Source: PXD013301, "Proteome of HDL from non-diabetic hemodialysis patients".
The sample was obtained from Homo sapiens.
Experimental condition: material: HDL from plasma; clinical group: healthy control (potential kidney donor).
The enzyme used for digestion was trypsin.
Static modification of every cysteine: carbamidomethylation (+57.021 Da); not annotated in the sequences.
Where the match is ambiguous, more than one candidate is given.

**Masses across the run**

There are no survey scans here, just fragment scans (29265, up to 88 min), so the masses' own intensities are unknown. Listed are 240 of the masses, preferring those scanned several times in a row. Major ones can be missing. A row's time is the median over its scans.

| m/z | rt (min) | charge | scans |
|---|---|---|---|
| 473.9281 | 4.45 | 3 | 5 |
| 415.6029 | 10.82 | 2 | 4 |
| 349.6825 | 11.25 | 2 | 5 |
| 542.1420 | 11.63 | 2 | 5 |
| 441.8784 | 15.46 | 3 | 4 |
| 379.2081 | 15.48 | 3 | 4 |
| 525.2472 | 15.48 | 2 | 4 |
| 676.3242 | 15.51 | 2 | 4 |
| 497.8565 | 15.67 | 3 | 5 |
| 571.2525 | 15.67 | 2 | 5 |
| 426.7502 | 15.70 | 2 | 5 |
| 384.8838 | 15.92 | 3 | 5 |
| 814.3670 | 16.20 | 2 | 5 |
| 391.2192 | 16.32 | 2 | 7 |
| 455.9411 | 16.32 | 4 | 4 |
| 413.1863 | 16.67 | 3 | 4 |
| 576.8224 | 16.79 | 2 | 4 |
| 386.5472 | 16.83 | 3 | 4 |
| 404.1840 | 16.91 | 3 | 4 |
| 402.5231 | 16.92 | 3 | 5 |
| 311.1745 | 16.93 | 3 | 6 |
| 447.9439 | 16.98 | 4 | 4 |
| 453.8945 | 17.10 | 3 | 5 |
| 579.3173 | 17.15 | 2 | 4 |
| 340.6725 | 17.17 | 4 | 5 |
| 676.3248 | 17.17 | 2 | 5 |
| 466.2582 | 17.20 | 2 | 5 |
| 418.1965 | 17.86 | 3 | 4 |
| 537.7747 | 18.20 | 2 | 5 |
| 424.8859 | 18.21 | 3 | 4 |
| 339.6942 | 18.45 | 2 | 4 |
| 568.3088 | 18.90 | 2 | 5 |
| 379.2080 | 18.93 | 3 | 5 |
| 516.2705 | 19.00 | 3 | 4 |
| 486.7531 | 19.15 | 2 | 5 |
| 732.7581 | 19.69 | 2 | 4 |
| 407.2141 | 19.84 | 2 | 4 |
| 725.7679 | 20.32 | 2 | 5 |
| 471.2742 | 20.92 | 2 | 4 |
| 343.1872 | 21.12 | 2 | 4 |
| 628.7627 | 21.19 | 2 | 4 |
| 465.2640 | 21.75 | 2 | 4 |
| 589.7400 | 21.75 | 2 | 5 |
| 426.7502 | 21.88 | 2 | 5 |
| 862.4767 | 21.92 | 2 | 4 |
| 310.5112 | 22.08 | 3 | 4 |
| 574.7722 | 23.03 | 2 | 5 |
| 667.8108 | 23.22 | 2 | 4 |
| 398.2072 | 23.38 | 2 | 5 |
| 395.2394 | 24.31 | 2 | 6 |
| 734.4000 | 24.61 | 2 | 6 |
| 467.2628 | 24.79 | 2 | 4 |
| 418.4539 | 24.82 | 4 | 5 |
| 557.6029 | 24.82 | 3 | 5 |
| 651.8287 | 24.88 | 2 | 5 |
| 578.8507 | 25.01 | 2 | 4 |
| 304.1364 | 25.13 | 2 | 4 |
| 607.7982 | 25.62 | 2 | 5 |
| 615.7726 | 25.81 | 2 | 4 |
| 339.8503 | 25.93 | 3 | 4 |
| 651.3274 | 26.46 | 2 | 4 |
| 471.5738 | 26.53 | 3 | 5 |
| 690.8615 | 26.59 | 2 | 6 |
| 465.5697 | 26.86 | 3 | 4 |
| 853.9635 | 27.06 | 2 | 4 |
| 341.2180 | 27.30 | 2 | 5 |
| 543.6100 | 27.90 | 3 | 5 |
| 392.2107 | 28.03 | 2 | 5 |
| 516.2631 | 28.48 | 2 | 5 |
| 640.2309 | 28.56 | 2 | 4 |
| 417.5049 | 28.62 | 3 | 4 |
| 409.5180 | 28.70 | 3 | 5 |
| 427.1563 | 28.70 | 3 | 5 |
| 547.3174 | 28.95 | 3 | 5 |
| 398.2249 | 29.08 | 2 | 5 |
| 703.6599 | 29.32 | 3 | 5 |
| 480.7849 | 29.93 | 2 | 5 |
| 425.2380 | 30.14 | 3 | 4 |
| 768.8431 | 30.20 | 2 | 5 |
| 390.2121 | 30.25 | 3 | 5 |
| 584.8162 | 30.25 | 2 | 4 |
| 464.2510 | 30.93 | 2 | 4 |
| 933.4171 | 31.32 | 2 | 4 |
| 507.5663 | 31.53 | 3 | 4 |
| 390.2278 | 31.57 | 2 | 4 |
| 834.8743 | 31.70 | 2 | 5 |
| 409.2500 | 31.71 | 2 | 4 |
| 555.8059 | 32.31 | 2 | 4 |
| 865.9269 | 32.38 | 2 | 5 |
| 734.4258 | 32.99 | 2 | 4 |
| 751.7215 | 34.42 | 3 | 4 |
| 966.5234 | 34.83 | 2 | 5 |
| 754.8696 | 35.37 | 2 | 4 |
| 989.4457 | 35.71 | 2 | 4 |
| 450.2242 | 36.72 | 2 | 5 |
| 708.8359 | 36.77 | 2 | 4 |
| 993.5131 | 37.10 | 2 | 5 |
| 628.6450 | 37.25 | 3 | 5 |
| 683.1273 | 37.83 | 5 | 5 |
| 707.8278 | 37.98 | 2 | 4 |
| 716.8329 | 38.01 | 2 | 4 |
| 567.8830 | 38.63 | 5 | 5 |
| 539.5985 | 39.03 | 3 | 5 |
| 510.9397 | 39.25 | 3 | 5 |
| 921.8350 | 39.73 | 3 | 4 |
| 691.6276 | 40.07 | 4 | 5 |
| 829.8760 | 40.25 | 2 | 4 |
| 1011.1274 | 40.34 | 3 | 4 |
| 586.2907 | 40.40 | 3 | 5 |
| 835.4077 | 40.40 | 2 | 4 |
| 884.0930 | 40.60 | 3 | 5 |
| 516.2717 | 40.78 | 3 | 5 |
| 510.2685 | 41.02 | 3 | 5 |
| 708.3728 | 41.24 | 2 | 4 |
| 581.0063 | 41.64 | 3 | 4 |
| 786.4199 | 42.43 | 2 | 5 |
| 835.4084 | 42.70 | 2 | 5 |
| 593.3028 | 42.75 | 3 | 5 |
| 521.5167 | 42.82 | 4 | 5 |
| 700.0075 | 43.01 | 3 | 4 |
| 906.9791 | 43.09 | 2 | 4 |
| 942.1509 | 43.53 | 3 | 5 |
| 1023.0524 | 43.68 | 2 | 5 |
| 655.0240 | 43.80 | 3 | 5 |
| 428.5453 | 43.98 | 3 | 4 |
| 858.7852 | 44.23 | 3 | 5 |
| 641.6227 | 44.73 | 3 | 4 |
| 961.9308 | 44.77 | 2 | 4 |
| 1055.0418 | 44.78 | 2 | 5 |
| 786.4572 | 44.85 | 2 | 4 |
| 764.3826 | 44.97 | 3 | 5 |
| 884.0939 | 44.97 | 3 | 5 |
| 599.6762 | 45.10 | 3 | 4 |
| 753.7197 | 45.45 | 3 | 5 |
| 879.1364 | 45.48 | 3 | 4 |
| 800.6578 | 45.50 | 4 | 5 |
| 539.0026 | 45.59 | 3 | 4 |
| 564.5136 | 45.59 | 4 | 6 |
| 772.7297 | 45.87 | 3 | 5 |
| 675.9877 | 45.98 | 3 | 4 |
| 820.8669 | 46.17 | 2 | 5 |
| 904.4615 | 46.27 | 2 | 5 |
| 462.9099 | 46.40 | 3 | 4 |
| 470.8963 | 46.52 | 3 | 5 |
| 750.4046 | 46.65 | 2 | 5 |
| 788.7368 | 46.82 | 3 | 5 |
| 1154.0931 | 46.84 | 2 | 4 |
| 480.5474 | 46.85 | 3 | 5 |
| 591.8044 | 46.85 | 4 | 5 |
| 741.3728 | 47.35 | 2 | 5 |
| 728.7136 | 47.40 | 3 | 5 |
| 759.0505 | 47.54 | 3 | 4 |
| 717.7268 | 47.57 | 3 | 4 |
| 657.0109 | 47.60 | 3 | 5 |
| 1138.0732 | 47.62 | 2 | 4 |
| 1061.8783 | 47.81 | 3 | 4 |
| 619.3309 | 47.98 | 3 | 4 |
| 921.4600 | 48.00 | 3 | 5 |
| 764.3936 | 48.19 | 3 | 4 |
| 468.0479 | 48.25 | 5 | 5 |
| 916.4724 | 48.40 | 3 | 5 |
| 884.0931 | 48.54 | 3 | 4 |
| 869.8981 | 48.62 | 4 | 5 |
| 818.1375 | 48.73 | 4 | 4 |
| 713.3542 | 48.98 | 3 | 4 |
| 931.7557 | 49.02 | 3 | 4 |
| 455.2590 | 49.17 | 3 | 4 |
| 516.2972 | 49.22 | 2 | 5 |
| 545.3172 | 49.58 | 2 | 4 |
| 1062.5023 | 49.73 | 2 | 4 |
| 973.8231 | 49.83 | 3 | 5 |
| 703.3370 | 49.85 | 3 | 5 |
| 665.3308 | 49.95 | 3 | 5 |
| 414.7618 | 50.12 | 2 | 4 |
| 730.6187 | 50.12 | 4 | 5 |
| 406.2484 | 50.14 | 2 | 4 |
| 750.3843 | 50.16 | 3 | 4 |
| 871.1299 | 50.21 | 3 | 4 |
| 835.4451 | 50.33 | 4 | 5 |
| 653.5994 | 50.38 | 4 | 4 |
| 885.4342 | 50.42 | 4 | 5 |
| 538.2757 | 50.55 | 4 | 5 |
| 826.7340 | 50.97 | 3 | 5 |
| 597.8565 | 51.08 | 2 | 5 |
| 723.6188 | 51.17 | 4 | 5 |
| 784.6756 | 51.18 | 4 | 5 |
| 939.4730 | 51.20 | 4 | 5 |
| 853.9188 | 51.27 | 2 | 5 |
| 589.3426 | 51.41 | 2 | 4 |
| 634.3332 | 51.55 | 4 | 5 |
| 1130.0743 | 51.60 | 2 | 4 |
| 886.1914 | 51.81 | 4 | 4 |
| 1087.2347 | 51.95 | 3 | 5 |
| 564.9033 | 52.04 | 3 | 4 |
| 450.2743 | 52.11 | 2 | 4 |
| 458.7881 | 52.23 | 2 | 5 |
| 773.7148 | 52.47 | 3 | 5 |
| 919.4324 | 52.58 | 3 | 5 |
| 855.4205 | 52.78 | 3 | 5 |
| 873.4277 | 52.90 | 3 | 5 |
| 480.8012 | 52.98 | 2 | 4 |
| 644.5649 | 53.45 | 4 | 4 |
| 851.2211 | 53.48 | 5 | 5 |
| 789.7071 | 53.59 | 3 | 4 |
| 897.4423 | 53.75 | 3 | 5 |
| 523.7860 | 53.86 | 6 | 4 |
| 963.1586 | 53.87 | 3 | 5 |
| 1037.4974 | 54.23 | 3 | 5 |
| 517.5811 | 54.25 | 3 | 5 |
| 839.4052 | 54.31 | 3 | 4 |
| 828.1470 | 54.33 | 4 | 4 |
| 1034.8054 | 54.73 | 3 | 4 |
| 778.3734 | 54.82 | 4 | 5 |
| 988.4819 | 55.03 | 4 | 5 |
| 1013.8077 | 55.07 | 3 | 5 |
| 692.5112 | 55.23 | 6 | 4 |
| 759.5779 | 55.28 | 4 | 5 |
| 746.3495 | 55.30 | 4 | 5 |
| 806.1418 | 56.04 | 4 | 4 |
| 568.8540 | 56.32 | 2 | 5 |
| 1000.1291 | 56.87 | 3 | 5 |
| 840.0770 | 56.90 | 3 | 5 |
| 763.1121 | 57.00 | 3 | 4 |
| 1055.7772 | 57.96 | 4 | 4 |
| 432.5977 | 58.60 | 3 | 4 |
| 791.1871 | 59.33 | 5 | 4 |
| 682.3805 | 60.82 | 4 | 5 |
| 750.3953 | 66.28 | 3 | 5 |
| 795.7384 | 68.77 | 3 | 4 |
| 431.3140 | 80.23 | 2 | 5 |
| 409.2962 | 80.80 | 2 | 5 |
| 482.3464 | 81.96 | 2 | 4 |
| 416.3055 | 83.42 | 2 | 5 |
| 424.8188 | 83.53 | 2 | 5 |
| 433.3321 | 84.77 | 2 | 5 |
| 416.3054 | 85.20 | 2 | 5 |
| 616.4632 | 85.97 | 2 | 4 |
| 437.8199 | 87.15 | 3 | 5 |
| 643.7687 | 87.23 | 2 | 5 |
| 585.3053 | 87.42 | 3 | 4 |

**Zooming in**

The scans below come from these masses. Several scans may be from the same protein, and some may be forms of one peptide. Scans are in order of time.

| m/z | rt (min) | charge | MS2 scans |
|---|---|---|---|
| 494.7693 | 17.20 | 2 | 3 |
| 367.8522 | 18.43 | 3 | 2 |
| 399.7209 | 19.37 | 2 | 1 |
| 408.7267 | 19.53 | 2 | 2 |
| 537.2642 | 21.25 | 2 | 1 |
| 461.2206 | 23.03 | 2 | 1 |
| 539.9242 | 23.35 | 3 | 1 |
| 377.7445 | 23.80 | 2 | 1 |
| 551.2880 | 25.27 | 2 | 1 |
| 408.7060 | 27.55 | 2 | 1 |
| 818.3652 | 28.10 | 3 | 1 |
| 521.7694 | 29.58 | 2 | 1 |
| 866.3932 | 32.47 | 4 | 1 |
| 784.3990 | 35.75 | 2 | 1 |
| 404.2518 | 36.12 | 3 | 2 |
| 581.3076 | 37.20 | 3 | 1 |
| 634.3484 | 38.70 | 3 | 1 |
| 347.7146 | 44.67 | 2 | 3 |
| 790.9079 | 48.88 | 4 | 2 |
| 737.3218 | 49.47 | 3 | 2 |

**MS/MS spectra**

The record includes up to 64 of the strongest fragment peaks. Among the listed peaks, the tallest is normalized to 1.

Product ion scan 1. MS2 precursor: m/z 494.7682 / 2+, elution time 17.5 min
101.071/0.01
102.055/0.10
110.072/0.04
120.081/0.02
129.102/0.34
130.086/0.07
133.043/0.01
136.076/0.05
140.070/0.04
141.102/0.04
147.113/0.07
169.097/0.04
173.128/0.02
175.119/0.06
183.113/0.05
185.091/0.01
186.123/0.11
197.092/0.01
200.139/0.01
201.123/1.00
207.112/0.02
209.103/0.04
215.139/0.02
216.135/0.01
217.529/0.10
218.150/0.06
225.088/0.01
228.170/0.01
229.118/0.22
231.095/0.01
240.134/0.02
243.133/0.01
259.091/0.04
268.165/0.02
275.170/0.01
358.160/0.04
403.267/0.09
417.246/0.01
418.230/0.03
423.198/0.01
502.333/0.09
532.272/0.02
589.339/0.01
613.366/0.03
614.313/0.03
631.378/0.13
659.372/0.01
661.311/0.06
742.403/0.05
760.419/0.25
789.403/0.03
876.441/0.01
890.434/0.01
Fragment annotation: 147.113 y1 +K; 275.170 y2 +Q; 403.267 y3 +K; 502.333 y4 +V; 631.378 y5 +E; 760.419 y6 +E; 229.118 b2 +DL; 358.160 b3 +E; 129.102 y1-18; 130.086 y1-17; 613.366 y5-18; 742.403 y6-18; 201.123 a2; 215.139 int. LE-28; 228.170 int. VK; 231.095 int. EE-28; 243.133 int. LE; 259.091 int. EE; 101.071 imm Q; 102.055 imm E
Putative IDs:
1. DLEEVKQK: near certain, 99%
Protein: Apolipoprotein A-I (APOA1, P15497, Bos taurus), a common contaminant

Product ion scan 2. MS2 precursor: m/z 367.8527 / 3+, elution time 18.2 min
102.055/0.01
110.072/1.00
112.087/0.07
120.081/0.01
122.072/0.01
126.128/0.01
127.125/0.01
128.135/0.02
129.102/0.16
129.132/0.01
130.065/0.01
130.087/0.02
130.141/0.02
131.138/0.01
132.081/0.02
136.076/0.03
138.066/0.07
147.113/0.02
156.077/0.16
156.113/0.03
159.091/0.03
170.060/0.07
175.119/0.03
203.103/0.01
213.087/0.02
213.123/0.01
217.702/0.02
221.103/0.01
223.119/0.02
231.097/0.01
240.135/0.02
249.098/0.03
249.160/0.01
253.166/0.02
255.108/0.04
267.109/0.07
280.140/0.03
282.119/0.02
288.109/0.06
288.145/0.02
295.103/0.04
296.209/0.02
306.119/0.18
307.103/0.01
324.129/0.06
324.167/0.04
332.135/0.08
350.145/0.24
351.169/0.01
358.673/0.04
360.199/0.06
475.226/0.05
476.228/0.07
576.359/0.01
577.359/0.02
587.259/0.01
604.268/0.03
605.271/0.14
Fragment annotation: no assignments
Putative IDs: not identified

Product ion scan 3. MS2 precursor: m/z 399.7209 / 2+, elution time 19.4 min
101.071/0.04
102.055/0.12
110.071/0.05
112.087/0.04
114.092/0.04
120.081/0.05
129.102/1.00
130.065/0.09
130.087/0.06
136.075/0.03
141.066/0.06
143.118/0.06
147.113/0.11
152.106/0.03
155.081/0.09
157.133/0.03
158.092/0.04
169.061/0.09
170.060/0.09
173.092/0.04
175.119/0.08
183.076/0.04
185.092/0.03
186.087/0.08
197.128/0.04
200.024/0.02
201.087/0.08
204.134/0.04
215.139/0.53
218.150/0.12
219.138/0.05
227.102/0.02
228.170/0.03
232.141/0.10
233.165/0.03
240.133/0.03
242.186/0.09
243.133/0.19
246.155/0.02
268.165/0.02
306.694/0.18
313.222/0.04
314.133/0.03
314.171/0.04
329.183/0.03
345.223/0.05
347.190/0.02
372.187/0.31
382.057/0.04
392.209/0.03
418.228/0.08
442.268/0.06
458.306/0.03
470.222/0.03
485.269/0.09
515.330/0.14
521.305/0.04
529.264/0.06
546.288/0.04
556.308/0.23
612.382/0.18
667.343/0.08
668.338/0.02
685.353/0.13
Fragment annotation: 147.113 y1 +K; 372.187 y3 +NE(-h2o); 485.269 y4 +L; 556.308 y5 +A; 685.353 y6 +E; 243.133 b2 +IE; 314.171 b3 +A; 129.102 y1-18; 130.087 y1-17; 240.133 y2-18; 667.343 y6-18; 215.139 a2; 102.055 imm E
Putative IDs:
1. IEALNE(-h2o)K: very likely, 90%
Protein: Spectrin alpha chain, erythrocytic 1 (SPTA1, P02549)

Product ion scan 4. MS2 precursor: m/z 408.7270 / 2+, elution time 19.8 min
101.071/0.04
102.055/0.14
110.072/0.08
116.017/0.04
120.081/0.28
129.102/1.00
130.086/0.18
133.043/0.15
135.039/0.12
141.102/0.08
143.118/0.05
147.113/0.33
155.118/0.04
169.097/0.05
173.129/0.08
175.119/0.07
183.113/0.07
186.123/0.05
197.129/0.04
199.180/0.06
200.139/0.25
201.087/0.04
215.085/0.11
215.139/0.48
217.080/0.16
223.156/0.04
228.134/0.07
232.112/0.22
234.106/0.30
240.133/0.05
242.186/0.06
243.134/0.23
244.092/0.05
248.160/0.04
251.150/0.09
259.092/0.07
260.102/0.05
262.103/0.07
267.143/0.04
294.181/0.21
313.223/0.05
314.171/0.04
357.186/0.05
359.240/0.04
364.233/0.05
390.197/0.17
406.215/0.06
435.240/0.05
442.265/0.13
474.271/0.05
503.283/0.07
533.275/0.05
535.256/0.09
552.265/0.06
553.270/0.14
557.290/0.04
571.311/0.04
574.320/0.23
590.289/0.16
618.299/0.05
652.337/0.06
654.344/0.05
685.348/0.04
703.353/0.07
Relative to scan 3, this peptide measures about 18.01 Da heavier. The peaks in common include that scan's b2, b3 and y1. Moved by the same mass: that scan's y3 to 390.197, y4 to 503.283, y5 to 574.320, y6 to 703.353.
Fragment annotation: 147.113 y1 +K; 390.197 y3 +NE; 503.283 y4 +L; 574.320 y5 +A; 703.353 y6 +E; 243.134 b2 +IE; 314.171 b3 +A; 129.102 y1-18; 130.086 y1-17; 557.290 y5-17; 685.348 y6-18; 652.337 b6-18; 215.139 a2; 102.055 imm E
Putative IDs:
1. IEALNEK: very likely, 90%
Protein: Spectrin alpha chain, erythrocytic 1 (SPTA1, P02549)

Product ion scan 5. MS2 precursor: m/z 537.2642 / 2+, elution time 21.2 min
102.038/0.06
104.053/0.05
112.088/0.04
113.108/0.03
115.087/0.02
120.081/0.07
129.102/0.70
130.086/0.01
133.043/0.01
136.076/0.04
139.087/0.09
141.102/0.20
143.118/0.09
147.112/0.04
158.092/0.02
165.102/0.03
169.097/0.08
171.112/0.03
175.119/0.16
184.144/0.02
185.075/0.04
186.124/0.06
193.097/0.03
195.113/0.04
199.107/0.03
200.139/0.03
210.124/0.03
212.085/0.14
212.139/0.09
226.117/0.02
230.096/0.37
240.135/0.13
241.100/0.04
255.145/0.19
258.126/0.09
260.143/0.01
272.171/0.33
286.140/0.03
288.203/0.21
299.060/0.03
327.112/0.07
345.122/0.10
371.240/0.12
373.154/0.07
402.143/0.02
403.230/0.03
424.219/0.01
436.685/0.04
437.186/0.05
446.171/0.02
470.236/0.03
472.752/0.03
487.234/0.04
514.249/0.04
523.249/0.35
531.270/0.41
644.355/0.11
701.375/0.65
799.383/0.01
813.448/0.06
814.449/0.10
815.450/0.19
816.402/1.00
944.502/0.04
Fragment annotation: no assignments
Putative IDs: not identified

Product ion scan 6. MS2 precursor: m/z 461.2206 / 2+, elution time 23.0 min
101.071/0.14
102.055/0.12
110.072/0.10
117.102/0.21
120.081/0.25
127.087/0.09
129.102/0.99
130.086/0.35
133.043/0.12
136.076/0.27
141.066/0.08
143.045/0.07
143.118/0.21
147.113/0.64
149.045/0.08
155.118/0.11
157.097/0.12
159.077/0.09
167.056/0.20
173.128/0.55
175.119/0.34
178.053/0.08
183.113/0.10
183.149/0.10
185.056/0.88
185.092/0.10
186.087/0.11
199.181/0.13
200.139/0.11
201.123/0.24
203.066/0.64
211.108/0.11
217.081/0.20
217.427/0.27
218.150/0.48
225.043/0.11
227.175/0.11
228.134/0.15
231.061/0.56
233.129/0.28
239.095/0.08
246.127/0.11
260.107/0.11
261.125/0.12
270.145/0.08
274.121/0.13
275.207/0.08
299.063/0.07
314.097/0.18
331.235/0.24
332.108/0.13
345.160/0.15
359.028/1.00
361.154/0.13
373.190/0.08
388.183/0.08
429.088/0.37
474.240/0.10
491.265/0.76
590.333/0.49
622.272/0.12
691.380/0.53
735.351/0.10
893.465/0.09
Fragment annotation: 147.113 y1 +K; 218.150 y2 +A; 331.235 y3 +L; 491.265 y4 +C; 590.333 y5 +V; 691.380 y6 +T; 231.061 b2 +DD; 332.108 b3 +T; 129.102 y1-18; 130.086 y1-17; 200.139 y2-18; 201.123 y2-17; 474.240 y4-17; 314.097 b3-18; 203.066 a2; 345.160 int. CLA; 361.154 int. TVC; 373.190 int. VCL; 133.043 imm C(cam)
Putative IDs:
1. DDTVCLAK: near certain, 99%
Protein: Serotransferrin (TF, P02787)

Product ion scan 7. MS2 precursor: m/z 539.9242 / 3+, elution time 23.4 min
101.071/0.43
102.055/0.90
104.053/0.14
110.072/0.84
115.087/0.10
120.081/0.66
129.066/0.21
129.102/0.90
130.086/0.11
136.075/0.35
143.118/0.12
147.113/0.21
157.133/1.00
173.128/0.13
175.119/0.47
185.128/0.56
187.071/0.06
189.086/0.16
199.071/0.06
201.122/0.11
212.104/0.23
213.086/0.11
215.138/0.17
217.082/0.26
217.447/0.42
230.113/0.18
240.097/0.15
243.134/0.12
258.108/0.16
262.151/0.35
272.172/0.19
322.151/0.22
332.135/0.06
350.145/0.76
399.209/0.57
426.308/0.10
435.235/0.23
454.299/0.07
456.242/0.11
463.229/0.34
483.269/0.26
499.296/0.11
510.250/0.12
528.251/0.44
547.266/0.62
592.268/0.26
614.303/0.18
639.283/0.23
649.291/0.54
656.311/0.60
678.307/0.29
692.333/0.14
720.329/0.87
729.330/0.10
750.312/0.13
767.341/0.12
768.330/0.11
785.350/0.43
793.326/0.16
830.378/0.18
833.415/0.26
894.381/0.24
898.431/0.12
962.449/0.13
Fragment annotation: 175.119 y1 +R; 262.151 y2 +S; 399.209 y3 +H; 528.251 y4 +E; 656.311 y5 +Q; 785.350 y6 +E; 898.431 y7 +L; 213.086 b2 +(pyro)-QT; 350.145 b3 +H; 463.229 b4 +L; 592.268 b5 +E; 649.291 b6 +G; 720.329 b7 +A; 833.415 b8 +L; 962.449 b9 +E; 639.283 y5-17; 767.341 y6-18; 768.330 y6-17; 332.135 b3-18; 322.151 a3; 435.235 a4; 692.333 a7; 129.066 int. GA; 157.133 int. AL-28; 185.128 int. AL; 187.071 int. EG; 215.138 int. LE-28; 230.113 int. EQ-28; 240.097 int. EQ-18; 243.134 int. LE; 258.108 int. EQ; 101.071 imm Q; 102.055 imm E; 110.072 imm H
Putative IDs:
1. (pyro)-QTHLEGALEQEHSR: near certain, 99%
Protein: Multimerin-1 (MMRN1, Q13201)

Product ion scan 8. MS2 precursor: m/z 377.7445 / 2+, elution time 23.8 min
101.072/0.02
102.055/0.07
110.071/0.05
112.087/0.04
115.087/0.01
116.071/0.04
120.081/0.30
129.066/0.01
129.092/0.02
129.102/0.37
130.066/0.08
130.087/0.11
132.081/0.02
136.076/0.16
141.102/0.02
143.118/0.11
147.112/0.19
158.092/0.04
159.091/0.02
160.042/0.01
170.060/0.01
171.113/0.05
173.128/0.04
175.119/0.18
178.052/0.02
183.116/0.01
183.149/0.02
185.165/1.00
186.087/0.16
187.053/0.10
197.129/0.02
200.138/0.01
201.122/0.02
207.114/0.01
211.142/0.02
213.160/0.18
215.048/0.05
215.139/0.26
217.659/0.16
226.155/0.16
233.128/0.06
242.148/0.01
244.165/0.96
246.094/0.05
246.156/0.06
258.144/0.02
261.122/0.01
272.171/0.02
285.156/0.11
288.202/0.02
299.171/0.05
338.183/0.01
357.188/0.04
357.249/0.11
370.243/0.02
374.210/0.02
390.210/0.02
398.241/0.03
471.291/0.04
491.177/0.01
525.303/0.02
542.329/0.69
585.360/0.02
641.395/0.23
Fragment annotation: 147.112 y1 +K; 244.165 y2 +P; 357.249 y3 +L; 471.291 y4 +N; 542.329 y5 +A; 641.395 y6 +V; 213.160 b2 +LV; 398.241 b4 +AN; 129.102 y1-18; 130.087 y1-17; 226.155 y2-18; 525.303 y5-17; 185.165 a2; 370.243 a4; 143.118 int. VA-28; 158.092 int. AN-28; 171.113 int. VA; 183.149 int. LP-28; 186.087 int. AN; 211.142 int. LP; 285.156 int. VAN; 299.171 int. ANL
Putative IDs:
1. LVANLPK: near certain, 99%
Protein: Kit ligand (KITLG, P21583)

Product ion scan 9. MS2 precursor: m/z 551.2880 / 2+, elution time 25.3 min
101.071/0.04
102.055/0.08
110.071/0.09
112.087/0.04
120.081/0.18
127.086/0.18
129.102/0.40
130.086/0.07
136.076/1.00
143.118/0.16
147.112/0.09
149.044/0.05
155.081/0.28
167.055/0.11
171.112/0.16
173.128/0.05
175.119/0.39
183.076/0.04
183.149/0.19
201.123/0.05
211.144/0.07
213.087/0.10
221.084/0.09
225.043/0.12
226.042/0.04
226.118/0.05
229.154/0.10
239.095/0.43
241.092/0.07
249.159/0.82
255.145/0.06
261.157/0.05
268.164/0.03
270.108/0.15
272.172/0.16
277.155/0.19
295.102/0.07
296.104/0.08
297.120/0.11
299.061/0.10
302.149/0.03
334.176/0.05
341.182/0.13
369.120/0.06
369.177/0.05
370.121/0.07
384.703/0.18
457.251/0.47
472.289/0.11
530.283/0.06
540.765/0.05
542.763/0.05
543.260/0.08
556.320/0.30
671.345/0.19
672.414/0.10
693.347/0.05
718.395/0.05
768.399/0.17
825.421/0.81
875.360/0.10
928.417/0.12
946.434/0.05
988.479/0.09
Fragment annotation: 175.119 y1 +R; 272.172 y2 +P; 457.251 y4 +GQ; 556.320 y5 +V; 671.345 y6 +D; 768.399 y7 +P; 384.703 y7^2+; 825.421 y8 +G; 988.479 y9 +Y; 277.155 b2 +LY; 334.176 b3 +G; 255.145 y2-17; 249.159 a2; 127.086 int. GP-28; 155.081 int. GP; 213.087 int. PD; 226.118 int. QP; 270.108 int. GPD; 369.177 int. GPDV; 101.071 imm Q; 112.087 imm R-17; 136.076 imm Y
Putative IDs:
1. LYGPDVGQPR: near certain, 99%
Protein: Heparanase (HPSE, Q9Y251)

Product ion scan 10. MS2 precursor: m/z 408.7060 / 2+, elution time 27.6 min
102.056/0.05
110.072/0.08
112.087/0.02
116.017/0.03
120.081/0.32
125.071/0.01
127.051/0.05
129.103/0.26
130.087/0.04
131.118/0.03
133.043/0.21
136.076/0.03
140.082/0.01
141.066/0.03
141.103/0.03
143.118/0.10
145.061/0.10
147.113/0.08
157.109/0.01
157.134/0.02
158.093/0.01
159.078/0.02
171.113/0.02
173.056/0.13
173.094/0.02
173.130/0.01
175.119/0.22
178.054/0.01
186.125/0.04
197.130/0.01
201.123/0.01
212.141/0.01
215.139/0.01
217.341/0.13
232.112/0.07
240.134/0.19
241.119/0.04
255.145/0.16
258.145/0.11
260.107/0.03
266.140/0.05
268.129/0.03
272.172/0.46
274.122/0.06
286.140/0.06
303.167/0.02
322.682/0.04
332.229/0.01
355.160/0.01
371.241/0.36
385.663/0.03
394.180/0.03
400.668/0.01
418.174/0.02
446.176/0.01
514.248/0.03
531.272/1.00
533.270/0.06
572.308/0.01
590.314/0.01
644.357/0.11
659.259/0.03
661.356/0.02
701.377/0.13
Fragment annotation: 175.119 y1 +R; 272.172 y2 +P; 371.241 y3 +V; 531.272 y4 +C; 266.140 y4^2+; 644.357 y5 +L; 322.682 y5^2+; 701.377 y6 +G; 173.056 b2 +DG; 286.140 b3 +L; 446.176 b4 +C; 157.109 y1-18; 158.093 y1-17; 255.145 y2-17; 514.248 y4-17; 268.129 b3-18; 145.061 a2; 258.145 a3; 418.174 a4; 143.118 int. GL-28; 171.113 int. GL; 197.130 int. VP; 232.112 int. CV-28; 260.107 int. CV; 274.122 int. LC; 112.087 imm R-17; 133.043 imm C(cam)
Putative IDs:
1. DGLCVPR: near certain, 99%
Protein: Apolipoprotein M (APOM, O95445)

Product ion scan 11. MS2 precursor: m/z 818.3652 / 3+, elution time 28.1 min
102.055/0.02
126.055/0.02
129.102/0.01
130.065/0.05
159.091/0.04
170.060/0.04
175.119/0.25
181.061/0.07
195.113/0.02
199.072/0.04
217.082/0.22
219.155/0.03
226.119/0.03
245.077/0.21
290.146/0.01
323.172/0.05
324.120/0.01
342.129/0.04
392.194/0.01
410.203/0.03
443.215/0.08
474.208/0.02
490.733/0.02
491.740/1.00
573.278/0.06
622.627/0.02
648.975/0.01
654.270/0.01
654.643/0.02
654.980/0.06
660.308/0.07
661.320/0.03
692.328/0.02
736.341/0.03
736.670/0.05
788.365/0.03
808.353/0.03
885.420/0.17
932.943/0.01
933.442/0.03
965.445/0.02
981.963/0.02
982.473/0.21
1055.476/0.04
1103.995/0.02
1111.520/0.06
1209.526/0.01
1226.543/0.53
Fragment annotation: no assignments
Putative IDs: not identified

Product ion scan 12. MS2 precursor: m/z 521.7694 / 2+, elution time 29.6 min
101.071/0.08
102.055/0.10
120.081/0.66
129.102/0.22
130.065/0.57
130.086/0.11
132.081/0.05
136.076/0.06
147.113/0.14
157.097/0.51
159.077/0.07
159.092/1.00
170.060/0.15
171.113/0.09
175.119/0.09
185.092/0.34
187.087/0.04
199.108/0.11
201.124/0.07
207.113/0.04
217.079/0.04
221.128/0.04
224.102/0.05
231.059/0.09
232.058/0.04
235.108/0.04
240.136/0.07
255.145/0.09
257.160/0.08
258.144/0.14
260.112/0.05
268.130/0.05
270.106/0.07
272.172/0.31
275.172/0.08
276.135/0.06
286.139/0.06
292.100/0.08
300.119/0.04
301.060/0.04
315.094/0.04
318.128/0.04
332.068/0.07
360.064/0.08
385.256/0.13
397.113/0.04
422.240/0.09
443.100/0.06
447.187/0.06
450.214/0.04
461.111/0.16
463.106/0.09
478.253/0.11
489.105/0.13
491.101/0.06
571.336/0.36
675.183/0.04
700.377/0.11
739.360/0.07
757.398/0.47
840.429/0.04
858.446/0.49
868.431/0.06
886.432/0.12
Fragment annotation: 175.119 y1 +R; 272.172 y2 +P; 385.256 y3 +L; 571.336 y4 +W; 700.377 y5 +E; 757.398 y6 +G; 858.446 y7 +T; 478.253 y8^2+ +P; 185.092 b2 +SP; 286.139 b3 +T; 255.145 y2-17; 840.429 y7-18; 268.130 b3-18; 157.097 a2; 258.144 a3; 159.077 int. TG; 171.113 int. PT-28; 199.108 int. PT; 102.055 imm E; 159.092 imm W
Putative IDs:
1. SPTGEWLPR: near certain, 99%
Protein: Pulmonary surfactant-associated protein B (SFTPB, P07988)

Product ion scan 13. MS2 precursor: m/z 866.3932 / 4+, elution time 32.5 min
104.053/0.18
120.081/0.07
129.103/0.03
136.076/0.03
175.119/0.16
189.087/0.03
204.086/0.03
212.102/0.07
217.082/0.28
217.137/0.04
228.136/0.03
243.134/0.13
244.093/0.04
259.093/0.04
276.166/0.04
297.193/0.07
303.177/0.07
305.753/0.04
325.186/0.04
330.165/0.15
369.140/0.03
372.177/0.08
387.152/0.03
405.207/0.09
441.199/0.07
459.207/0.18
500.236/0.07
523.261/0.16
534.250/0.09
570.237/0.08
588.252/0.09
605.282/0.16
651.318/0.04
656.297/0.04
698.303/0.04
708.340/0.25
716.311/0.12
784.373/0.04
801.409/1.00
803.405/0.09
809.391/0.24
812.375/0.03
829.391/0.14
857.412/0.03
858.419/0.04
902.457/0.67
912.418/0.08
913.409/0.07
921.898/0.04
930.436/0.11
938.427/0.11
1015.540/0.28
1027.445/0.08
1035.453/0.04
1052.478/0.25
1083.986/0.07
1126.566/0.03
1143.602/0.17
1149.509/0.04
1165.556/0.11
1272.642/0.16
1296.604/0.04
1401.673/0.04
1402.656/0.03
Fragment annotation: 175.119 y1 +R; 303.177 y2 +Q; 523.261 y4 +GY; 651.318 y5 +Q; 708.340 y6 +G; 809.391 y7 +T; 938.427 y8 +E; 1052.478 y9 +N; 1165.556 y10 +L; 1296.604 y11 +M; 656.297 b6; 921.898 b16^2+; 1027.445 b19^2+ +PGG; 1083.986 b20^2+ +I; 1149.509 b21^2+ +M; 1035.453 y9-17; 913.409 b8-18; 212.102 int. PGG; 228.136 int. GGI; 325.186 int. PGGI; 104.053 imm M; 120.081 imm F; 136.076 imm Y
Putative IDs:
1. TEGRPDM(ox)KTELFSSSCPGGIMLNETGQGYQR: very likely, 90%
Protein: Apolipoprotein M (APOM, O95445)
Probable second peptide in the scan: SELEEQLTPVAEETR [z=2] - 217.082 b2; 276.166 y2; 330.165 b3; 405.207 y3; 459.207 b4; 534.250 y4; 588.252 b5; 716.311 b6; 801.409 y7; 829.391 b7; 902.457 y8; 930.436 b8; 1015.540 y9; 1126.566 b10; 1143.602 y10; 1272.642 y11; 1401.673 y12

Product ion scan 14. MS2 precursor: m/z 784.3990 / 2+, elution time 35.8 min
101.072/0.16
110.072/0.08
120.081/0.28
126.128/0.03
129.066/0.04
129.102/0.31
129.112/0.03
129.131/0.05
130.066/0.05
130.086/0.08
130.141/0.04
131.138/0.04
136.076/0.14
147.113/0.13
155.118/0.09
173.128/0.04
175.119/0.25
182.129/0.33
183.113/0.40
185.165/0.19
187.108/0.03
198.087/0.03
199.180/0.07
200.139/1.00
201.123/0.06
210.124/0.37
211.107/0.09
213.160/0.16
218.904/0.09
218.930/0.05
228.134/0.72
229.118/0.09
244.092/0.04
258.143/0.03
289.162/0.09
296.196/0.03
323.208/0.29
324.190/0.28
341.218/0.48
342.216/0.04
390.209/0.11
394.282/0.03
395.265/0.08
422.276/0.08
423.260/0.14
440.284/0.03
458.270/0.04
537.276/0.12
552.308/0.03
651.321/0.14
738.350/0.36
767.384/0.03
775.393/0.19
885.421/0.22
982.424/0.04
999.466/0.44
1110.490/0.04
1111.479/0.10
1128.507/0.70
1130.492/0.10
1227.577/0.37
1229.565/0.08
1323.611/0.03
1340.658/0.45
Fragment annotation: 175.119 y1 +R; 289.162 y2 +N; 390.209 y3 +T; 537.276 y4 +F; 651.321 y5 +N; 738.350 y6 +S; 885.421 y7 +F; 999.466 y8 +N; 1128.507 y9 +E; 1227.577 y10 +V; 1340.658 y11 +L; 228.134 b2 +QV; 341.218 b3 +L; 440.284 b4 +V; 1110.490 y9-18; 1111.479 y9-17; 210.124 b2-18; 211.107 b2-17; 323.208 b3-18; 324.190 b3-17; 422.276 b4-18; 423.260 b4-17; 552.308 b5-17; 101.072 a1; 200.139 a2; 775.393 precursor-18^2+; 185.165 int. VL-28; 201.123 int. VE-28; 213.160 int. VL; 229.118 int. VE; 244.092 int. EN; 120.081 imm F; 129.112 imm R
Putative IDs:
1. QVLVENFSNFTNR: near certain, 99%
Protein: Thromboxane-A synthase (TBXAS1, P24557)

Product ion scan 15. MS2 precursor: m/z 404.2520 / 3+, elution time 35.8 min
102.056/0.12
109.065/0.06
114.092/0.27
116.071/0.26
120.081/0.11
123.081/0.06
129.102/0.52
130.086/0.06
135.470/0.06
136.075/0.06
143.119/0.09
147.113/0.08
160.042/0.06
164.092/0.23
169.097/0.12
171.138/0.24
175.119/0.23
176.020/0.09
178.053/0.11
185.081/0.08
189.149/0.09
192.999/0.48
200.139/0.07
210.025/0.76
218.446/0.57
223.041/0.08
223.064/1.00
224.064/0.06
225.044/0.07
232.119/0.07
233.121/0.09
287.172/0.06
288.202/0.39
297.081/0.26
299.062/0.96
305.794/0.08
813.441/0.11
Fragment annotation: no assignments
Putative IDs: unknown

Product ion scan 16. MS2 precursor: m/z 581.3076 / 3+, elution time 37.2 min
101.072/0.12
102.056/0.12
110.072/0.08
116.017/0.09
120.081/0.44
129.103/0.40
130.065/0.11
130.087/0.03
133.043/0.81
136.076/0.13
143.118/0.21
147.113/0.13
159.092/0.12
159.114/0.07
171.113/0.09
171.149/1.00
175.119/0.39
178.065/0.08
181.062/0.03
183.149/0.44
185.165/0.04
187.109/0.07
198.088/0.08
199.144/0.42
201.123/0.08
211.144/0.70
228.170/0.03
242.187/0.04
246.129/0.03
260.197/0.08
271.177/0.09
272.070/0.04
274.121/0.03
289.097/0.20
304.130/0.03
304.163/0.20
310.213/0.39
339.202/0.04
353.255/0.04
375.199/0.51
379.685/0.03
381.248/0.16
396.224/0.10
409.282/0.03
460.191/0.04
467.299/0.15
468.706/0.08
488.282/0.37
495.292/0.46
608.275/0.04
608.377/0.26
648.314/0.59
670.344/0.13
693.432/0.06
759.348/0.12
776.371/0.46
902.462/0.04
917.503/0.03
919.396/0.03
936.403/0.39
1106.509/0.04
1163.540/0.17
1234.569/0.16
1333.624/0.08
Fragment annotation: 175.119 y1 +R; 304.163 y2 +E; 375.199 y3 +A; 488.282 y4 +L; 648.314 y5 +C; 776.371 y6 +Q; 936.403 y7 +C; 468.706 y7^2+; 1106.509 y9 +GI; 1163.540 y10 +G; 1234.569 y11 +A; 199.144 b2 +VV; 409.282 b4 +PL; 693.432 b8; 759.348 y6-17; 379.685 y6-18^2+; 460.191 y7-17^2+; 171.149 a2; 143.118 int. VA-28; 171.113 int. VA; 183.149 int. PL-28; 211.144 int. PL; 246.129 int. IC-28; 274.121 int. IC; 289.097 int. CQ; 310.213 int. VPL; 381.248 int. PLVA; 495.292 int. PLVAGG; 101.072 imm Q; 102.056 imm E; 133.043 imm C(cam)
Putative IDs:
1. VVPLVAGGICQCLAER: near certain, 99%
Protein: Pulmonary surfactant-associated protein B (SFTPB, P07988)

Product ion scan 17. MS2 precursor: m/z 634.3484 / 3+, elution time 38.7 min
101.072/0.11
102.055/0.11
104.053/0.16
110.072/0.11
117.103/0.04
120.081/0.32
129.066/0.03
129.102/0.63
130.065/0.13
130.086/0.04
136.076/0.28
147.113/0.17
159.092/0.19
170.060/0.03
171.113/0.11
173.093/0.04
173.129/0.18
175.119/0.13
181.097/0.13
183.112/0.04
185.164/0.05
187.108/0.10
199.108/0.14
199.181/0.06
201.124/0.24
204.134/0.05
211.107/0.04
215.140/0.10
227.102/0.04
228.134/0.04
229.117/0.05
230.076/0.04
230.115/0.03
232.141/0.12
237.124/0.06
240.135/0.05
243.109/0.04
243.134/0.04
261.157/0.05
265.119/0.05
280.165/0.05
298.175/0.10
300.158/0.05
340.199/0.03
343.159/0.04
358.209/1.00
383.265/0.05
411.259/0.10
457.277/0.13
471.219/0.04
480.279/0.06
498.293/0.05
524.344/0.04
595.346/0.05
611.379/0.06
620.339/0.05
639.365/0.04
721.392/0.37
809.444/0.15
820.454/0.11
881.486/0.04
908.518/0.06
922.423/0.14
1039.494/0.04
Fragment annotation: 147.113 y1 +K; 204.134 y2 +G; 261.157 y3 +G; 358.209 y4 +P; 457.277 y5 +V; 620.339 y6 +Y; 721.392 y7 +T; 820.454 y8 +V; 201.124 b2 +LS; 298.175 b3 +P; 498.293 b5 +TV; 611.379 b6 +I; 129.102 y1-18; 130.086 y1-17; 187.108 y2-17; 340.199 y4-18; 183.112 b2-18; 280.165 b3-18; 480.279 b5-18; 173.129 a2; 171.113 int. PT-28; 181.097 int. PT-18; 199.108 int. PT; 228.134 int. QV; 229.117 int. LD; 230.076 int. DN; 237.124 int. TY-28; 243.109 int. NQ; 265.119 int. TY; 343.159 int. LDN; 411.259 int. PTVI; 471.219 int. LDNQ; 524.344 int. PTVIL; 101.072 imm Q; 136.076 imm Y
Putative IDs:
1. LSPTVILDNQVTYVPGGK: near certain, 99%
Protein: Multimerin-1 (MMRN1, Q13201)

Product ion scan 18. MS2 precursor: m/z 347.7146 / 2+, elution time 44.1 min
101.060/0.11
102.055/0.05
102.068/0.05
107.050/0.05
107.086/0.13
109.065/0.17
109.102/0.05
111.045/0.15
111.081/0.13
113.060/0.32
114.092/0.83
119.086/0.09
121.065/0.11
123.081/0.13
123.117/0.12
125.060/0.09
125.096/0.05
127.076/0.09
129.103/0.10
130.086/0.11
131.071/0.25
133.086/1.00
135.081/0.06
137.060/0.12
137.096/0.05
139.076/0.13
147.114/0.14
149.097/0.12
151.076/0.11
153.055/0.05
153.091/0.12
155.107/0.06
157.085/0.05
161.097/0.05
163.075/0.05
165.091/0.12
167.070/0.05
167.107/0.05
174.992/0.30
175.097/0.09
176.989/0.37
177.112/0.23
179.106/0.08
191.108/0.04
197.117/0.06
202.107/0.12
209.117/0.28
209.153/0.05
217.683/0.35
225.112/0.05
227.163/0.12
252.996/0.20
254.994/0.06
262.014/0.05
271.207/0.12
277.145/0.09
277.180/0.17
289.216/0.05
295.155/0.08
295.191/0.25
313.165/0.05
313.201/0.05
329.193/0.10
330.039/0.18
Fragment annotation: no assignments
Putative IDs: unknown

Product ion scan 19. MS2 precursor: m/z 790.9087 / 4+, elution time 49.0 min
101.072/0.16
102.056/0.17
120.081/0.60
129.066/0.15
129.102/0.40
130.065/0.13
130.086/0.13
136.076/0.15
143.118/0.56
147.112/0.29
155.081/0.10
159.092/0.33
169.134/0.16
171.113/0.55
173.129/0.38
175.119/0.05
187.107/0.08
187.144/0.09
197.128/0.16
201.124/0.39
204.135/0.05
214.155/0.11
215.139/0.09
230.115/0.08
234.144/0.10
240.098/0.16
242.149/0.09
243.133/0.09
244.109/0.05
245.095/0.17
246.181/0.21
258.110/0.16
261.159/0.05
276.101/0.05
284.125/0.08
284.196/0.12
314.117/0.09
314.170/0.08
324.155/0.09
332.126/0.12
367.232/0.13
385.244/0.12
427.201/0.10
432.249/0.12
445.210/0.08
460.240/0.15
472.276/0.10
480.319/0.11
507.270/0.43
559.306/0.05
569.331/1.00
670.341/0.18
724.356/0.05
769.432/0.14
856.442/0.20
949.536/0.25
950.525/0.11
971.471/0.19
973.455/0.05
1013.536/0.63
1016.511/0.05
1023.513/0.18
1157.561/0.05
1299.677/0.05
Fragment annotation: 147.112 y1 +K; 246.181 y2 +V; 472.276 y4 +PE; 569.331 y5 +P; 1013.536 y9; 507.270 y9^2+; 171.113 b2 +AV; 284.196 b3 +L; 385.244 b4 +T; 1299.677 b13; 129.102 y1-18; 130.086 y1-17; 949.536 y9-64; 367.232 b4-18; 480.319 b5-18; 670.341 b14-17^2+; 143.118 a2; 101.072 int. AG-28; 129.066 int. AG; 173.129 int. SI-28; 187.144 int. LT-28; 197.128 int. LT-18; 201.124 int. SI; 215.139 int. LT; 243.133 int. LE; 245.095 int. PM(ox); 261.159 int. FL; 276.101 int. GAM(ox); 314.117 int. PM(ox)S-18; 314.170 int. LEA; 324.155 int. PPE; 332.126 int. PM(ox)S; 445.210 int. IPM(ox)S; 102.056 imm E; 120.081 imm F
Putative IDs:
1. AVLTIDEKGTEAAGAM(ox)FLEAIPM(ox)SIPPEVK: very likely, 90%
Protein: Alpha-1-antitrypsin (SERPINA1, P01009)

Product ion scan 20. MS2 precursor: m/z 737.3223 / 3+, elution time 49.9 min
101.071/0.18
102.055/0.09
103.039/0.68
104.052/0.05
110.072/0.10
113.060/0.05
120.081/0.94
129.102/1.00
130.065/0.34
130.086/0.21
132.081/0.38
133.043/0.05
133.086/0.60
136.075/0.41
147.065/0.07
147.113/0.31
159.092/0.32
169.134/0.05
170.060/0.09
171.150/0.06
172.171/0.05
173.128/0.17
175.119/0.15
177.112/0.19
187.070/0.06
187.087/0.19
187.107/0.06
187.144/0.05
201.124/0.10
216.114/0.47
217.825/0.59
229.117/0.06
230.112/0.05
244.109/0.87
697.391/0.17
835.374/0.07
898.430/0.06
Fragment annotation: no assignments
Putative IDs: no peptide assigned

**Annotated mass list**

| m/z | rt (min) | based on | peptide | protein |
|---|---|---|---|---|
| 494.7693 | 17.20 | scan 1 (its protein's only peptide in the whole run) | DLEEVKQK | APOA1 of Bos taurus, a contaminant (rests on one peptide) |
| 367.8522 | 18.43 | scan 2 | unassigned | - |
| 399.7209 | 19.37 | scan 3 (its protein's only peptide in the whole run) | IEALNE(-h2o)K | SPTA1 (rests on one peptide) |
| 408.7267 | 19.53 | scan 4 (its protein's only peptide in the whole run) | IEALNEK | SPTA1 (rests on one peptide) |
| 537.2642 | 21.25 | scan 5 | unassigned | - |
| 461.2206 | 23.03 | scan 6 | DDTVCLAK | TF |
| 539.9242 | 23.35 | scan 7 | (pyro)-QTHLEGALEQEHSR | MMRN1 |
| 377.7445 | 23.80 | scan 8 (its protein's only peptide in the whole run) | LVANLPK | KITLG (rests on one peptide) |
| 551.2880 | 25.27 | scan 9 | LYGPDVGQPR | HPSE |
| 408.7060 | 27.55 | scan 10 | DGLCVPR | APOM |
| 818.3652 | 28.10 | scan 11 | unassigned | - |
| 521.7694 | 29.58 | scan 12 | SPTGEWLPR | SFTPB |
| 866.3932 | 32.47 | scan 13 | TEGRPDM(ox)KTELFSSSCPGGIMLNETGQGYQR | APOM |
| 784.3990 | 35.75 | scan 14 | QVLVENFSNFTNR | TBXAS1 |
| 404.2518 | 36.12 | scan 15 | unassigned | - |
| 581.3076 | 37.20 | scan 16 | VVPLVAGGICQCLAER | SFTPB |
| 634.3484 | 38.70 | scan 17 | LSPTVILDNQVTYVPGGK | MMRN1 |
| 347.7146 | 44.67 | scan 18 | unassigned | - |
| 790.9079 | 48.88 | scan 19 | AVLTIDEKGTEAAGAM(ox)FLEAIPM(ox)SIPPEVK | SERPINA1 |
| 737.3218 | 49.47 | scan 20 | unassigned | - |

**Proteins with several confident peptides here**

- Scans 7 and 17: 2 peptides of Multimerin-1 (MMRN1, Q13201). These scans cover residues 218-235 and 485-498 of its 1228 residues.
- Scans 10 and 13: 2 peptides of Apolipoprotein M (APOM, O95445). These scans cover residues 92-98 and 113-143 of its 188 residues.
- Scans 12 and 16: 2 peptides of Pulmonary surfactant-associated protein B (SFTPB, P07988). These scans cover residues 237-252 and 287-295 of its 381 residues.